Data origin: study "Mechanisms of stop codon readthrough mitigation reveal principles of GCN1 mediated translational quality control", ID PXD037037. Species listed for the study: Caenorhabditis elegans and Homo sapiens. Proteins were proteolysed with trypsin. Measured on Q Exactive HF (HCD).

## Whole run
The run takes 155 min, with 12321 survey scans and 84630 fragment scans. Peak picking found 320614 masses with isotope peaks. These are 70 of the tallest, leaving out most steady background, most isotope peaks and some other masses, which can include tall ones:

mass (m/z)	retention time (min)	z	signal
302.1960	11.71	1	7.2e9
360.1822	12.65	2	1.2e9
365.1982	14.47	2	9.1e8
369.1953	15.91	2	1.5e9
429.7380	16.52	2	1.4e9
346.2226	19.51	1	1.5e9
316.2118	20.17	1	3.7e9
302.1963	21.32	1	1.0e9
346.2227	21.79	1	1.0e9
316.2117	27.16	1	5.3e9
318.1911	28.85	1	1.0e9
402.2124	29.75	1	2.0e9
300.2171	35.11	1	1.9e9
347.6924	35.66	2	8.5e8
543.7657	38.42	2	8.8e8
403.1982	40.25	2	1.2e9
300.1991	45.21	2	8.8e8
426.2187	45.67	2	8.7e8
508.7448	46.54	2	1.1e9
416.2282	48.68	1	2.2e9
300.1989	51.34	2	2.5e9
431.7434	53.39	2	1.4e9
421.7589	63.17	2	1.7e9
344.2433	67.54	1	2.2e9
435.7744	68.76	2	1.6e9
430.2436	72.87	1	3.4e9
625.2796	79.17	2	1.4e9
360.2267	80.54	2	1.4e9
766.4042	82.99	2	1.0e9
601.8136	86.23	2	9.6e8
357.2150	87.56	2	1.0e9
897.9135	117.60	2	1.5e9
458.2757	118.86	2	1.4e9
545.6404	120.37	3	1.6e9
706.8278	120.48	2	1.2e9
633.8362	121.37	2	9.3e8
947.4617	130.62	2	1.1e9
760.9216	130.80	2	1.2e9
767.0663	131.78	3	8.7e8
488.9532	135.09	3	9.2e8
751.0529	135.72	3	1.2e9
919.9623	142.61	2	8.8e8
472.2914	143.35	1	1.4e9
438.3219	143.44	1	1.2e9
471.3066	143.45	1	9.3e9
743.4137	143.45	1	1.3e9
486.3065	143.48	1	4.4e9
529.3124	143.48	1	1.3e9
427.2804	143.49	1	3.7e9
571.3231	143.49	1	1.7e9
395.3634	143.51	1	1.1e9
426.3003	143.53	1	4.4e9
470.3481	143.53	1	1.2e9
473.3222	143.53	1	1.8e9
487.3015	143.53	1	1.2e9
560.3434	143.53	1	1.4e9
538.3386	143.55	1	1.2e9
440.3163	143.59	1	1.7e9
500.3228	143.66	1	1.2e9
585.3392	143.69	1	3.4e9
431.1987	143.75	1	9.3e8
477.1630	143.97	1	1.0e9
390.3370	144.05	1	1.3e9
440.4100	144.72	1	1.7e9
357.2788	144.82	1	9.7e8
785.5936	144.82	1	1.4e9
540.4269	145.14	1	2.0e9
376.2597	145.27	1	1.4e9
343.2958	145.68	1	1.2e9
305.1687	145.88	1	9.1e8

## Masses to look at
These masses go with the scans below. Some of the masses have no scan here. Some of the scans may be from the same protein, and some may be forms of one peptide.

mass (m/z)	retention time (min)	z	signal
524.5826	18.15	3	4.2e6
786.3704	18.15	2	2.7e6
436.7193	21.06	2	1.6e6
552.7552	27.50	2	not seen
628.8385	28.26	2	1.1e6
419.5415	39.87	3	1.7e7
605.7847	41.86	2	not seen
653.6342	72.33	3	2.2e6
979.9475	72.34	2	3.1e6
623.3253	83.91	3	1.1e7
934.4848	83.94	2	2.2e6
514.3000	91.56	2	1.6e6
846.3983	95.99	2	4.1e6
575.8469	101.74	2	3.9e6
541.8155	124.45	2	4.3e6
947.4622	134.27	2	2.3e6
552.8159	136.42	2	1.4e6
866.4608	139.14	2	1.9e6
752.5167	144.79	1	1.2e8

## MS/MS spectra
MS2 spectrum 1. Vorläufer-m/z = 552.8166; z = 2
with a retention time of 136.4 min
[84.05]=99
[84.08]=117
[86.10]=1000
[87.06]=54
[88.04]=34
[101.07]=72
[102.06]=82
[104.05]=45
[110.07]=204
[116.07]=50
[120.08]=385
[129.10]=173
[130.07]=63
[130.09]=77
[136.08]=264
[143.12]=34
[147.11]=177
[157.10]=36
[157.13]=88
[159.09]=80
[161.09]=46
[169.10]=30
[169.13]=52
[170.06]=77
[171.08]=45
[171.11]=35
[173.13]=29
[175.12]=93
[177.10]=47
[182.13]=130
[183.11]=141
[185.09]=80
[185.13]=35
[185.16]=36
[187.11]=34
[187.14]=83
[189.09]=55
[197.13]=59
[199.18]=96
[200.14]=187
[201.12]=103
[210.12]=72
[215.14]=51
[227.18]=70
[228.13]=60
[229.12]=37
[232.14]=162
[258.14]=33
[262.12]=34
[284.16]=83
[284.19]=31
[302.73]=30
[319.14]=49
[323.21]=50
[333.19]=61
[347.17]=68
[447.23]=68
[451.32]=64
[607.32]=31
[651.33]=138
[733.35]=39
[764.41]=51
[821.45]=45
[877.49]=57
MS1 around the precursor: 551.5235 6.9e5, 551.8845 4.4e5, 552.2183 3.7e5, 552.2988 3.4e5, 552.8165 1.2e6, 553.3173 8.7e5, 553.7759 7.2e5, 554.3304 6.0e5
Annotated peaks: {"147.11": "y1", "333.19": "y2", "447.23": "y3", "651.33": "y5", "764.41": "y6", "877.49": "y7", "228.13": "b2", "129.10": "y1-H2O", "130.09": "y1-NH3", "210.12": "b2-H2O", "323.21": "b3-H2O", "101.07": "a1", "200.14": "a2", "143.12": "LG-CO internal", "171.11": "LG internal", "199.18": "LL-CO internal", "227.18": "LL internal", "262.12": "FN internal", "319.14": "GFN internal", "84.05": "immonium Q-NH3", "84.08": "immonium K-NH3", "86.10": "immonium L/I", "87.06": "immonium N", "120.08": "immonium F", "159.09": "immonium W"}
Best match: QVLLGFNWK, 99%
Protein: Epoxide hydrolase (C45B11.6, A4UVK7)

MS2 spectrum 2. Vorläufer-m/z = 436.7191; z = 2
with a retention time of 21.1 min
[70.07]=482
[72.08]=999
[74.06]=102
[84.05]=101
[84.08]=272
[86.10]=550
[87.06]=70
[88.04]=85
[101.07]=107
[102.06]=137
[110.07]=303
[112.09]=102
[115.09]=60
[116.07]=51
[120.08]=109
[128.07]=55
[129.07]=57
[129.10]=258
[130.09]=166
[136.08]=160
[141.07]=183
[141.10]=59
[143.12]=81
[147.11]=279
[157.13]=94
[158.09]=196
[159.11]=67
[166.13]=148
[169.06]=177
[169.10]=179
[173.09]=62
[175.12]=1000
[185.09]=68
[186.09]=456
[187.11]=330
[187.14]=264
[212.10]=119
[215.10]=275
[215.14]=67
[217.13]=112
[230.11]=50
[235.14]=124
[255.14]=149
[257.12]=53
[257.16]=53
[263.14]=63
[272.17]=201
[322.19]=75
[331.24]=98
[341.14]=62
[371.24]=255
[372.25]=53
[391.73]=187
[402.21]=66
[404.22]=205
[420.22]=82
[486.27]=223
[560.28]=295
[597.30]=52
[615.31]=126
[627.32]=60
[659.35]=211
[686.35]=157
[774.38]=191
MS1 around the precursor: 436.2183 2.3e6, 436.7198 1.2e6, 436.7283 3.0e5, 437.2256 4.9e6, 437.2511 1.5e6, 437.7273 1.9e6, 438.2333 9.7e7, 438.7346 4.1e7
Annotated peaks: {"175.12": "y1", "272.17": "y2", "371.24": "y3", "486.27": "y4", "615.31": "y5", "686.35": "y6", "186.09": "b2", "257.12": "b3", "255.14": "y2-NH3", "597.30": "y5-H2O", "169.06": "b2-NH3", "158.09": "a2", "70.07": "immonium P", "72.08": "immonium V", "84.05": "immonium E-H2O", "87.06": "immonium N", "88.04": "immonium D", "102.06": "immonium E", "112.09": "immonium R-NH3"}
Best match: ANAEDVPR isolated at M+1, 99%
Protein: Protein bicaudal D homolog (bicd-1, V6CJ04)

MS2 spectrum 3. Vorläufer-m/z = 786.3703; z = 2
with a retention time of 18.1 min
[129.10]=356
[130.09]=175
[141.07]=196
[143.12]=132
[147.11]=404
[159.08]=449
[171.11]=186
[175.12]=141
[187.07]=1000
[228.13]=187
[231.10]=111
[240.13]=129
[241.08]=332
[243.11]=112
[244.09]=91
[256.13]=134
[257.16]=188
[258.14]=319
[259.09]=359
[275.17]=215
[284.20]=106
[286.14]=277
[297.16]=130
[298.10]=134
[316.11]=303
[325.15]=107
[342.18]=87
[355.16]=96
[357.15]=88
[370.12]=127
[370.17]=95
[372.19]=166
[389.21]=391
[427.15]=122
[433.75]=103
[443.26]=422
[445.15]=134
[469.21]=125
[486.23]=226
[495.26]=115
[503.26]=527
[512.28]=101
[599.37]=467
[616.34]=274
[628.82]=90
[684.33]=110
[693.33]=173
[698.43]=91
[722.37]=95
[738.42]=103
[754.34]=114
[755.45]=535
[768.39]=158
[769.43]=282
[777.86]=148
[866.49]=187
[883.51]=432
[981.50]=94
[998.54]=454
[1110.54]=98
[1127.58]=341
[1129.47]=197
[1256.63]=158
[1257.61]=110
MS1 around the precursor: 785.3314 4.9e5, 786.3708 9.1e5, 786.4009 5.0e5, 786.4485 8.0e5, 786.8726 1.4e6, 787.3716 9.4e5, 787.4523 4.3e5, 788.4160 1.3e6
Annotated peaks: {"147.11": "y1", "275.17": "y2", "443.26": "y4", "599.37": "y5", "698.43": "y6", "755.45": "y7", "883.51": "y8", "998.54": "y9", "1127.58": "y10", "1256.63": "y11", "628.82": "y11^2", "693.33": "y12^2", "187.07": "b2", "316.11": "b3", "445.15": "b4", "1129.47": "b10", "129.10": "y1-H2O", "130.09": "y1-NH3", "257.16": "y2-H2O", "258.14": "y2-NH3", "738.42": "y7-NH3", "866.49": "y8-NH3", "433.75": "y8-NH3^2", "981.50": "y9-NH3", "1110.54": "y10-NH3", "684.33": "y12-H2O^2", "298.10": "b3-H2O", "427.15": "b4-H2O", "159.08": "a2", "777.86": "precursor-NH3^2", "231.10": "EE-CO internal", "241.08": "EE-H2O internal", "244.09": "DQ internal", "259.09": "EE internal", "297.16": "PAQ internal"}
Best match: GEEEEDQGVRPAQK, 99%
Protein: Protein CASC3 (casc-3, G5EDE4)

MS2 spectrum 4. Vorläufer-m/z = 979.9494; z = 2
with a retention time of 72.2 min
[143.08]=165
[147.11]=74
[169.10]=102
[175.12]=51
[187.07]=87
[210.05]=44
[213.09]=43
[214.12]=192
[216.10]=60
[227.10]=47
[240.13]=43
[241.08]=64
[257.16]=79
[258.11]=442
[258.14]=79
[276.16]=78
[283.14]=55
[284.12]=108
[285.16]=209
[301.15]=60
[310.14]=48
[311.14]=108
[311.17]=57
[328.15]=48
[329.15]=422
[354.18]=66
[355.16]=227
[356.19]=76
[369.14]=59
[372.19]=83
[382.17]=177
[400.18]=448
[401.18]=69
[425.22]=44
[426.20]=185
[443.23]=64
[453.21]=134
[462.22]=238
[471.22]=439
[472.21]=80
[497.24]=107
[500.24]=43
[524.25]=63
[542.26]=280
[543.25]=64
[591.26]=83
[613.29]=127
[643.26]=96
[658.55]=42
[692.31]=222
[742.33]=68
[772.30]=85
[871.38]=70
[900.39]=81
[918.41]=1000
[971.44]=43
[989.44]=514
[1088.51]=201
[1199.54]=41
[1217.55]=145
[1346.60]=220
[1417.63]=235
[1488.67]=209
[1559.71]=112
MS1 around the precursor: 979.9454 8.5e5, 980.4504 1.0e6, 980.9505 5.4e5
Annotated peaks: {"147.11": "y1", "276.16": "y2", "462.22": "y4", "591.26": "y5", "692.31": "y6", "918.41": "y8", "989.44": "y9", "1088.51": "y10", "1217.55": "y11", "1346.60": "y12", "1417.63": "y13", "1488.67": "y14", "1559.71": "y15", "143.08": "b2", "258.11": "b3", "329.15": "b4", "400.18": "b5", "471.22": "b6", "542.26": "b7", "613.29": "b8", "742.33": "b9", "871.38": "b10", "258.14": "y2-H2O", "900.39": "y8-H2O", "1199.54": "y11-H2O", "311.14": "b4-H2O", "382.17": "b5-H2O", "453.21": "b6-H2O", "524.25": "b7-H2O", "301.15": "a4", "372.19": "a5", "443.23": "a6", "971.44": "precursor-NH3^2", "169.10": "AP internal", "187.07": "AD internal", "214.12": "AAA internal", "227.10": "PE internal", "285.16": "AAAA internal", "310.14": "PET-H2O internal", "328.15": "PET internal", "643.26": "PETEGE internal"}
Best match: AADAAAAAEEVAPETEGEEK, 99%
Protein: RRM domain-containing protein (rbm-34, Q95QL3)

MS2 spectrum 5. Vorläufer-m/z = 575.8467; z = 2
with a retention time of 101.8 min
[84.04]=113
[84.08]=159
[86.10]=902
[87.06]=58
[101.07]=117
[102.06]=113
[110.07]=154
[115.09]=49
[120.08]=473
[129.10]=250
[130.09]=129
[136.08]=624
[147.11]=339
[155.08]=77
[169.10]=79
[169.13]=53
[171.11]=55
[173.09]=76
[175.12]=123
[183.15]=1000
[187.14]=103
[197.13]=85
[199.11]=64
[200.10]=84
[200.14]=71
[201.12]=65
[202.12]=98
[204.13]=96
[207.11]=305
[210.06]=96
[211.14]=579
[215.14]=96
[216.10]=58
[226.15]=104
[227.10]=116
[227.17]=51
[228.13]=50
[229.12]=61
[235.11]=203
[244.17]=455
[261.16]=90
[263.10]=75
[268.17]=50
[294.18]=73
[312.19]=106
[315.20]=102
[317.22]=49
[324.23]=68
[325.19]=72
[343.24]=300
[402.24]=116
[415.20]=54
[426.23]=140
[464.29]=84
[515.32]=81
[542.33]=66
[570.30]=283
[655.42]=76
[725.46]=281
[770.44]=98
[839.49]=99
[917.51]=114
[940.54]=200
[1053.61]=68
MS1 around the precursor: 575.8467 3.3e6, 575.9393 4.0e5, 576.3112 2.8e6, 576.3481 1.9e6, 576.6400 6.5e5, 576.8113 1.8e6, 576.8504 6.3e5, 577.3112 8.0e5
Annotated peaks: {"147.11": "y1", "244.17": "y2", "315.20": "y3", "402.24": "y4", "515.32": "y5", "725.46": "y7", "839.49": "y8", "940.54": "y9", "211.14": "b2", "312.19": "b3", "426.23": "b4", "129.10": "y1-H2O", "130.09": "y1-NH3", "226.15": "y2-H2O", "294.18": "b3-H2O", "183.15": "a2", "169.10": "AP internal", "187.14": "LT-CO internal", "197.13": "LT-H2O internal", "201.12": "LS internal", "215.14": "LT internal", "216.10": "TN internal", "227.17": "LL internal", "324.23": "PLL internal", "325.19": "NPL internal", "84.08": "immonium K-NH3", "86.10": "immonium L/I", "87.06": "immonium N"}
Best match: PLTNPLLSAPK, 99%
Protein: DUF1525 domain-containing protein (d1054.10, Q18943)

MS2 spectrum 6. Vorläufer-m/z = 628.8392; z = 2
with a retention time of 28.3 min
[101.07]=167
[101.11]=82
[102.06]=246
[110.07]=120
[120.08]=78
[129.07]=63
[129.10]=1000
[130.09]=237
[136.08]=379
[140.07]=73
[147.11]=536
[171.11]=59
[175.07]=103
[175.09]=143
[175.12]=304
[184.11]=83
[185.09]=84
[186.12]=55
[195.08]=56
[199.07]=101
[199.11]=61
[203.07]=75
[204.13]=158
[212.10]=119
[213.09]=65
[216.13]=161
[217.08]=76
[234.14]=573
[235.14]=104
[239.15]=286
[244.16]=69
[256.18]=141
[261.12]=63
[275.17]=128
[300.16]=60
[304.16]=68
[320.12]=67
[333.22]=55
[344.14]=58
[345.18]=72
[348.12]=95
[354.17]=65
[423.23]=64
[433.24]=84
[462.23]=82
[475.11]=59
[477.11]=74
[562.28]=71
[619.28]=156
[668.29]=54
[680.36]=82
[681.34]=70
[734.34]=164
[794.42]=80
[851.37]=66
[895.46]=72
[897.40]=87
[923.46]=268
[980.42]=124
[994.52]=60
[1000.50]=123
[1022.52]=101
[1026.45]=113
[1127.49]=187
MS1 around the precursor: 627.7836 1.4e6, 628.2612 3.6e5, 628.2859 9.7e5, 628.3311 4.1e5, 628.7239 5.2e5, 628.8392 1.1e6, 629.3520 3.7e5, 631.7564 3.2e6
Annotated peaks: {"147.11": "y1", "234.14": "y2", "333.22": "y3", "1000.50": "y9", "256.18": "b2", "794.42": "b7", "923.46": "b8", "462.23": "b8^2", "1022.52": "b9", "129.10": "y1-H2O", "130.09": "y1-NH3", "216.13": "y2-H2O", "239.15": "b2-NH3", "668.29": "PPTENE internal", "101.11": "immonium K", "102.06": "immonium E"}
Best match: VRPPTENEVSK isolated at M+1, 99%
Protein: NAD(P) transhydrogenase, mitochondrial (nnt-1, Q18031)

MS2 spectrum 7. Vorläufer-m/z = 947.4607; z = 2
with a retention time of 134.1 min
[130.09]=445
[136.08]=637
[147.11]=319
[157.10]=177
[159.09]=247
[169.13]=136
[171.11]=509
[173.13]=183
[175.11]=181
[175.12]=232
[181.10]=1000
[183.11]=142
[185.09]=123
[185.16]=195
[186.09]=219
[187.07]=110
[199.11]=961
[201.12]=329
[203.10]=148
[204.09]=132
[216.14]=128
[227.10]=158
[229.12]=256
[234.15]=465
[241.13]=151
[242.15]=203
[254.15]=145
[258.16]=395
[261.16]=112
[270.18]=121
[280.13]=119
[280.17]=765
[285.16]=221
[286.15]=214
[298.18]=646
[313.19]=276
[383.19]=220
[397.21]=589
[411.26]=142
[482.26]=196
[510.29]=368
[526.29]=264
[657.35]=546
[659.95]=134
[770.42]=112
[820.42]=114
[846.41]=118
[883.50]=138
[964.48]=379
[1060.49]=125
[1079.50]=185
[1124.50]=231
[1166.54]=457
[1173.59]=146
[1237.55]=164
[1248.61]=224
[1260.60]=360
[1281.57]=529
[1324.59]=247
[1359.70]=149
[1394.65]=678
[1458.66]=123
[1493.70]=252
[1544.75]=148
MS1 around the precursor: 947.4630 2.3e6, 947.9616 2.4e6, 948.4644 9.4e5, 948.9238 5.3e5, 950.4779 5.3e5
Annotated peaks: {"175.12": "y1", "1124.50": "y10", "1237.55": "y11", "1324.59": "y12", "286.15": "b2", "657.35": "b6", "770.42": "b7", "1173.59": "y11-CH4SO", "258.16": "a2", "159.09": "immonium W"}
Best match: WVGQVSLSTLEDAM[Oxidation]EGR, 90%
Protein: Protein argonaute-1 (alg-1, G5EES3)

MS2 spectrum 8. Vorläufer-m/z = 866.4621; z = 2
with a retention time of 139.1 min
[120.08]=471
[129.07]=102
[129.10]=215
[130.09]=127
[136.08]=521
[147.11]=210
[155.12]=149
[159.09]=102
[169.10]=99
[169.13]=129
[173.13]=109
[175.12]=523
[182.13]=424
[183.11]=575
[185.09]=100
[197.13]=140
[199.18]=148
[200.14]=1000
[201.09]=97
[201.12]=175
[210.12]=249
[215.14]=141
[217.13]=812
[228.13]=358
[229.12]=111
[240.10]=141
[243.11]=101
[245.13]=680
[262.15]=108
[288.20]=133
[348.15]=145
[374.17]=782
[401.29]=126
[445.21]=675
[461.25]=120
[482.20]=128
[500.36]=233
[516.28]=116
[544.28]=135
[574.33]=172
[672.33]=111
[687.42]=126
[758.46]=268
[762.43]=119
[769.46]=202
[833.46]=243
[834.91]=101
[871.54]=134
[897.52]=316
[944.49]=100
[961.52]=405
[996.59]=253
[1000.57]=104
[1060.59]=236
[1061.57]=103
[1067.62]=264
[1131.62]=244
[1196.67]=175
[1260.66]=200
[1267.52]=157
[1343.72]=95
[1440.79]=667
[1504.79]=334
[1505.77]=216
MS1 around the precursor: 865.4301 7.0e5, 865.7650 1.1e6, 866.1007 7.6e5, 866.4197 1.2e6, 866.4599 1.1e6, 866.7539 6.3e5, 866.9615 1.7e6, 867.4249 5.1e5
Annotated peaks: {"175.12": "y1", "288.20": "y2", "401.29": "y3", "500.36": "y4", "762.43": "y6", "833.46": "y7", "961.52": "y8", "1060.59": "y9", "1131.62": "y10", "1260.66": "y11", "1504.79": "y13", "228.13": "b2", "672.33": "b6", "769.46": "y7-CH4SO", "897.52": "y8-CH4SO", "944.49": "y8-NH3", "1067.62": "y10-CH4SO", "1196.67": "y11-CH4SO", "1440.79": "y13-CH4SO", "210.12": "b2-H2O", "200.14": "a2", "348.15": "FEA internal", "374.17": "PFE internal", "445.21": "PFEA internal", "544.28": "PFEAV internal", "120.08": "immonium F"}
Best match: QVPFEAVQAM[Oxidation]DVILR, 99%
Protein: Protein argonaute-1 (alg-1, G5EES3)

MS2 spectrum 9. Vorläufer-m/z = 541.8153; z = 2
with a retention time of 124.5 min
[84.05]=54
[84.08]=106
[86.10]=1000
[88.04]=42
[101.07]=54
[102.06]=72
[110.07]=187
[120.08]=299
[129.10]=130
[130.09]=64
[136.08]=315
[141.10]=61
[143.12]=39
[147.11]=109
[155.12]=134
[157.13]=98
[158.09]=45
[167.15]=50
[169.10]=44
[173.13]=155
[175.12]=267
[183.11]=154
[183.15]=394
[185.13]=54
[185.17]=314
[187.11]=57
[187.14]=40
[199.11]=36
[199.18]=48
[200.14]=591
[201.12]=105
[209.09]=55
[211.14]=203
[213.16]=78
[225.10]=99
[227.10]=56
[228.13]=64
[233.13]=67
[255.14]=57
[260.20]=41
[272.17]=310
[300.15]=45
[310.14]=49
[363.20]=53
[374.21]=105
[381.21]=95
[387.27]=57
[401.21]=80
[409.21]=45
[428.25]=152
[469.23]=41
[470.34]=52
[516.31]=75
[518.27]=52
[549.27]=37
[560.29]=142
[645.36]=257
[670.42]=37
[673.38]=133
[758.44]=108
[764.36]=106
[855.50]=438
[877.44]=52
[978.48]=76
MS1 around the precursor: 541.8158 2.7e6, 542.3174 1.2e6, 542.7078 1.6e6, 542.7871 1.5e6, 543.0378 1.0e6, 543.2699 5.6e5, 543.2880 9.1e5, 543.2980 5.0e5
Annotated peaks: {"175.12": "y1", "387.27": "y3", "516.31": "y4", "645.36": "y5", "758.44": "y6", "855.50": "y7", "428.25": "y7^2", "228.13": "b2", "158.09": "y1-NH3", "200.14": "a2", "469.23": "PIEE internal", "84.05": "immonium E-H2O", "86.10": "immonium L/I", "102.06": "immonium E"}
Best match: NLPIEEVLR, 99%
Protein: Deoxyribonuclease TATDN2 (CELE_Y24F12A.1, Q9U2Q7)

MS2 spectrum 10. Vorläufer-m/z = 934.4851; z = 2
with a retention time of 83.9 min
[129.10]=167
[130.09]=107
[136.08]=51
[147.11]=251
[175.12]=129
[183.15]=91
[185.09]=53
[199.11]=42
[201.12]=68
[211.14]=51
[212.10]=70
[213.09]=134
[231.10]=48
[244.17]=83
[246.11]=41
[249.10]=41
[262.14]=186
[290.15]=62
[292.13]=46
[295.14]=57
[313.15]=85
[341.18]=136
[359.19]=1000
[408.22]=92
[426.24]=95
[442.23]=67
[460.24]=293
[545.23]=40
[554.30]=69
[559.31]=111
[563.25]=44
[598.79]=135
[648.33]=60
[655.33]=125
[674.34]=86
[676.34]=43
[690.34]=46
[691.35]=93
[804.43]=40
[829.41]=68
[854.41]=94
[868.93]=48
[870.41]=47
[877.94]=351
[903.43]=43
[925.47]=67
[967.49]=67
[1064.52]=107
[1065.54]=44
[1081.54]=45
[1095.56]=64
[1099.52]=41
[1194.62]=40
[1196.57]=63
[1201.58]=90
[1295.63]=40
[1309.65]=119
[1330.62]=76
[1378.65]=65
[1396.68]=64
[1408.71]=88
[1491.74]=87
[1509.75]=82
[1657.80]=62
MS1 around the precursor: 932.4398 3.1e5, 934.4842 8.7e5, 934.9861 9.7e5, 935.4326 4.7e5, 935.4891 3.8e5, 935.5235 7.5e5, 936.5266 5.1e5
Annotated peaks: {"147.11": "y1", "262.14": "y2", "359.19": "y3", "460.24": "y4", "559.31": "y5", "674.34": "y6", "1064.52": "y9", "1201.58": "y10", "1657.80": "y15", "829.41": "y15^2", "877.94": "y16^2", "211.14": "b2", "426.24": "b5", "804.43": "b8", "967.49": "b9", "1095.56": "b10", "1194.62": "b11", "1309.65": "b12", "655.33": "b12^2", "1408.71": "b13", "1509.75": "b14", "129.10": "y1-H2O", "130.09": "y1-NH3", "341.18": "y3-H2O", "442.23": "y4-H2O", "868.93": "y16-H2O^2", "408.22": "b5-H2O", "1491.74": "b14-H2O", "183.15": "a2", "925.47": "precursor-H2O^2", "185.09": "PD-CO internal", "199.11": "TP internal", "201.12": "VT internal", "212.10": "PGG internal", "213.09": "PD internal", "292.13": "YQ internal", "313.15": "PGGT internal", "554.30": "PGGTIQ internal", "136.08": "immonium Y"}
Best match: IPGGTIQHYQVDVTPDK, 99%
Protein: Protein argonaute-1 (alg-1, G5EES3)

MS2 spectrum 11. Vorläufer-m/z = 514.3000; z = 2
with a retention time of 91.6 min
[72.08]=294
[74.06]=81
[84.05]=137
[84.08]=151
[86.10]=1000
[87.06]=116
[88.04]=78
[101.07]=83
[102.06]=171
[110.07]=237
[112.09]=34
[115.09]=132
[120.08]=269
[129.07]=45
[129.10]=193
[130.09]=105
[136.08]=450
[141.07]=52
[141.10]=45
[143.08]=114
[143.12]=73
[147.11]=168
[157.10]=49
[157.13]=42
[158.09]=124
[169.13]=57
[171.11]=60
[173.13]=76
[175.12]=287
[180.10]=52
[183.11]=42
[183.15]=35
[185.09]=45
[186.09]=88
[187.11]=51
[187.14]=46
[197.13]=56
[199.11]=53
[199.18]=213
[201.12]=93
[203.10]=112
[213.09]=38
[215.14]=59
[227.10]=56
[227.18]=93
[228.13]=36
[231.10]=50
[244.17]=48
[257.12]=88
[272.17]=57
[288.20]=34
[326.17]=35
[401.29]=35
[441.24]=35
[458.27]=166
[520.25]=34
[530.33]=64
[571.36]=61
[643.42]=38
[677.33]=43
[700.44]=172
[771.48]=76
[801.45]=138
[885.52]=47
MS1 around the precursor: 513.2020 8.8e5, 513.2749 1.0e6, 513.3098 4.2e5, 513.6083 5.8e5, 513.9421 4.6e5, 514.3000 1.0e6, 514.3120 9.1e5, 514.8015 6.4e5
Annotated peaks: {"175.12": "y1", "288.20": "y2", "401.29": "y3", "530.33": "y4", "643.42": "y5", "700.44": "y6", "771.48": "y7", "885.52": "y8", "143.08": "b2", "257.12": "b3", "158.09": "y1-NH3", "115.09": "a2", "84.05": "immonium E-H2O", "86.10": "immonium L/I", "87.06": "immonium N", "102.06": "immonium E", "112.09": "immonium R-NH3"}
Best match: AANAGLELLR, 99%
Protein: Protein bicaudal D homolog (bicd-1, V6CJ04)

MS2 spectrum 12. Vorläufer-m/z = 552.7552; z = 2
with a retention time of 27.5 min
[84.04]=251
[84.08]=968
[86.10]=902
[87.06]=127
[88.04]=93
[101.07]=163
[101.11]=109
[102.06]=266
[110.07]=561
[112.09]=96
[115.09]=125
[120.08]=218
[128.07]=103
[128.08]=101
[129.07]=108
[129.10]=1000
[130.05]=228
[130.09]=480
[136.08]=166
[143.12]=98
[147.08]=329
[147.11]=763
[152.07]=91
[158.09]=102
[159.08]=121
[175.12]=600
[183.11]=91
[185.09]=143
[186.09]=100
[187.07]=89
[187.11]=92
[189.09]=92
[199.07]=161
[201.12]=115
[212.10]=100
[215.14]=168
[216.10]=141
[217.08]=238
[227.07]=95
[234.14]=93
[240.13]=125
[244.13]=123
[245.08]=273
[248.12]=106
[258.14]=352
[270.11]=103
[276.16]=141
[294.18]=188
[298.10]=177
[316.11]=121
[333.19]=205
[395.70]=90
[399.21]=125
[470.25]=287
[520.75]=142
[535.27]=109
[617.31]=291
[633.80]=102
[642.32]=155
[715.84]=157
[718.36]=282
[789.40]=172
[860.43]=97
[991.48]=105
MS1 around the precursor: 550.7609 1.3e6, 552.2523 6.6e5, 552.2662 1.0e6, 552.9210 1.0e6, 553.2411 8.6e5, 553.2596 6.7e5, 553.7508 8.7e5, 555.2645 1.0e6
Annotated peaks: {"175.12": "y1", "399.21": "y3", "470.25": "y4", "617.31": "y5", "718.36": "y6", "789.40": "y7", "860.43": "y8", "245.08": "b2", "316.11": "b3", "158.09": "y1-NH3", "227.07": "b2-H2O", "298.10": "b3-H2O", "102.06": "a1", "217.08": "a2", "244.13": "AAT internal", "84.04": "immonium E-H2O", "88.04": "immonium D", "110.07": "immonium H", "112.09": "immonium R-NH3", "120.08": "immonium F"}
Best match: EDAATFASHR, 90%
Protein: Protein bicaudal D homolog (bicd-1, V6CJ04)

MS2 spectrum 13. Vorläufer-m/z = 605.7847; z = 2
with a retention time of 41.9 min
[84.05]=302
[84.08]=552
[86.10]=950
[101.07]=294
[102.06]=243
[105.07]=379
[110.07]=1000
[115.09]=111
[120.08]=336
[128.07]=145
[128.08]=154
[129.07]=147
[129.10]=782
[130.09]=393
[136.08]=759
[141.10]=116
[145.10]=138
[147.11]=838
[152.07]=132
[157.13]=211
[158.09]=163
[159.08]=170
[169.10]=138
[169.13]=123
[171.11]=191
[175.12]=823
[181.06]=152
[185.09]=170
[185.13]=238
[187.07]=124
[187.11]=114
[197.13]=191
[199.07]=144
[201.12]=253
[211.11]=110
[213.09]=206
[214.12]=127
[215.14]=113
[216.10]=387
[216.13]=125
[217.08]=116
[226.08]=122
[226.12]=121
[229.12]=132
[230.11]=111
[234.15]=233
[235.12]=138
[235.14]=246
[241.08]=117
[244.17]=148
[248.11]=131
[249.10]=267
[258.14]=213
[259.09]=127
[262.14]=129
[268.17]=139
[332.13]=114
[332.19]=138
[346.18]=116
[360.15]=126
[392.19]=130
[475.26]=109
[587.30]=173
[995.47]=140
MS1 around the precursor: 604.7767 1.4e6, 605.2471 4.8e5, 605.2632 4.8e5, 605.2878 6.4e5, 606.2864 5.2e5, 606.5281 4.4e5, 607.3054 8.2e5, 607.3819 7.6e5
Annotated peaks: {"147.11": "y1", "262.14": "y2", "475.26": "y4", "995.47": "y8", "216.10": "b2", "129.10": "y1-H2O", "130.09": "y1-NH3", "199.07": "b2-NH3", "84.05": "immonium E-H2O", "84.08": "immonium K-NH3", "101.07": "immonium Q", "102.06": "immonium E", "136.08": "immonium Y"}
Best match: SQEEYVNVDK, 90%
Protein: Uncharacterized protein F10E9.5 (F10E9.5, P34399)

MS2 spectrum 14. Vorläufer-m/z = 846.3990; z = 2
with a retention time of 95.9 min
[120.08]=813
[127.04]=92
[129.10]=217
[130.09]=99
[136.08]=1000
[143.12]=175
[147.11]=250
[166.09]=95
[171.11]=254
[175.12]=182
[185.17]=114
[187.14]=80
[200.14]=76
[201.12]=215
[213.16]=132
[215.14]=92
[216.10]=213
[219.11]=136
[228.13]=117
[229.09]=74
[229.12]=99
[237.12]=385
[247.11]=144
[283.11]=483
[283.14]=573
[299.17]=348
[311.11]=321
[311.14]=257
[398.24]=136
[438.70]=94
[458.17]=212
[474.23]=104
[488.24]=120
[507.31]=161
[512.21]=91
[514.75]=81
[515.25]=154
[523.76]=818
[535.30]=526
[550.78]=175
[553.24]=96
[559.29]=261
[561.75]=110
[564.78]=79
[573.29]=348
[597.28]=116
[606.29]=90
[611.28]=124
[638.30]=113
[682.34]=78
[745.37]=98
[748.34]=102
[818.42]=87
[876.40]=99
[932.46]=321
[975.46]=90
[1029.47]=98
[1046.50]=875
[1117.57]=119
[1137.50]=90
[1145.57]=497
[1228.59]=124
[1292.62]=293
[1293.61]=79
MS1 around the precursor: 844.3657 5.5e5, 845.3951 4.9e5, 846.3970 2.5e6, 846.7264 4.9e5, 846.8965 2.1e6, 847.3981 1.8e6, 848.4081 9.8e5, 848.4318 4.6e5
Annotated peaks: {"237.12": "y2", "171.11": "b2", "299.17": "b3", "398.24": "b4", "535.30": "b5", "818.42": "b8", "932.46": "b9", "1046.50": "b10", "523.76": "b10^2", "1145.57": "b11", "573.29": "b11^2", "1292.62": "b12", "219.11": "y2-H2O", "1029.47": "b10-NH3", "514.75": "b10-H2O^2", "515.25": "b10-NH3^2", "564.78": "b11-NH3^2", "638.30": "b12-NH3^2", "143.12": "a2", "1117.57": "a11", "200.14": "VQ-CO internal", "228.13": "VQ internal", "229.09": "NN internal", "247.11": "VM[Oxidation] internal", "283.11": "M[Oxidation]Y-CO internal", "283.14": "YF-CO internal", "311.11": "M[Oxidation]Y internal", "311.14": "YF internal", "458.17": "M[Oxidation]YF internal", "512.21": "PDANN internal", "611.28": "PDANNV internal", "120.08": "immonium F", "136.08": "immonium Y"}
Best match: AVQVHPDANNVM[Oxidation]YFA, 99%
Protein: Protein argonaute-1 (alg-1, G5EES3)

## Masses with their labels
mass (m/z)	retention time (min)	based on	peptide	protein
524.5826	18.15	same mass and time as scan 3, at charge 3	GEEEEDQGVRPAQK	casc-3
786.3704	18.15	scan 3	GEEEEDQGVRPAQK	casc-3
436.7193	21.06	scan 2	ANAEDVPR isolated at M+1	bicd-1
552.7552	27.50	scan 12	EDAATFASHR	bicd-1
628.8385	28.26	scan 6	VRPPTENEVSK isolated at M+1	nnt-1
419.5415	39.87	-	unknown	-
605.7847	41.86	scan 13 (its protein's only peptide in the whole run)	SQEEYVNVDK	F10E9.5 (rests on one peptide)
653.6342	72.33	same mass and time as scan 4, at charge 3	AADAAAAAEEVAPETEGEEK	rbm-34
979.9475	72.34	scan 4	AADAAAAAEEVAPETEGEEK	rbm-34
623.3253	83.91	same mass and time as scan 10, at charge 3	IPGGTIQHYQVDVTPDK	alg-1
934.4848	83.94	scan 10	IPGGTIQHYQVDVTPDK	alg-1
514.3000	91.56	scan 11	AANAGLELLR	bicd-1
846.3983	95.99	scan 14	AVQVHPDANNVM[Oxidation]YFA	alg-1
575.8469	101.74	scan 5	PLTNPLLSAPK	DUF1525 domain-containing protein (Q18943)
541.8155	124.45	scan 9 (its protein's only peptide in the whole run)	NLPIEEVLR	Deoxyribonuclease TATDN2 (Q9U2Q7) (rests on one peptide)
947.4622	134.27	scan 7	WVGQVSLSTLEDAM[Oxidation]EGR	alg-1
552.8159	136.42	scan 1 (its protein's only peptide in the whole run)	QVLLGFNWK	C45B11.6 (rests on one peptide)
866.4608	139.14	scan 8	QVPFEAVQAM[Oxidation]DVILR	alg-1
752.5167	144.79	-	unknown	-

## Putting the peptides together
- Scans 2, 11 and 12: 3 peptides of Protein bicaudal D homolog (bicd-1, V6CJ04). These scans cover residues 30-39, 441-448 and 617-626 of its 737 residues.
- Scans 7, 8, 10 and 14: 4 peptides of Protein argonaute-1 (alg-1, G5EES3). These scans cover residues 183-199, 268-284, 287-301 and 1009-1023 of its 1023 residues.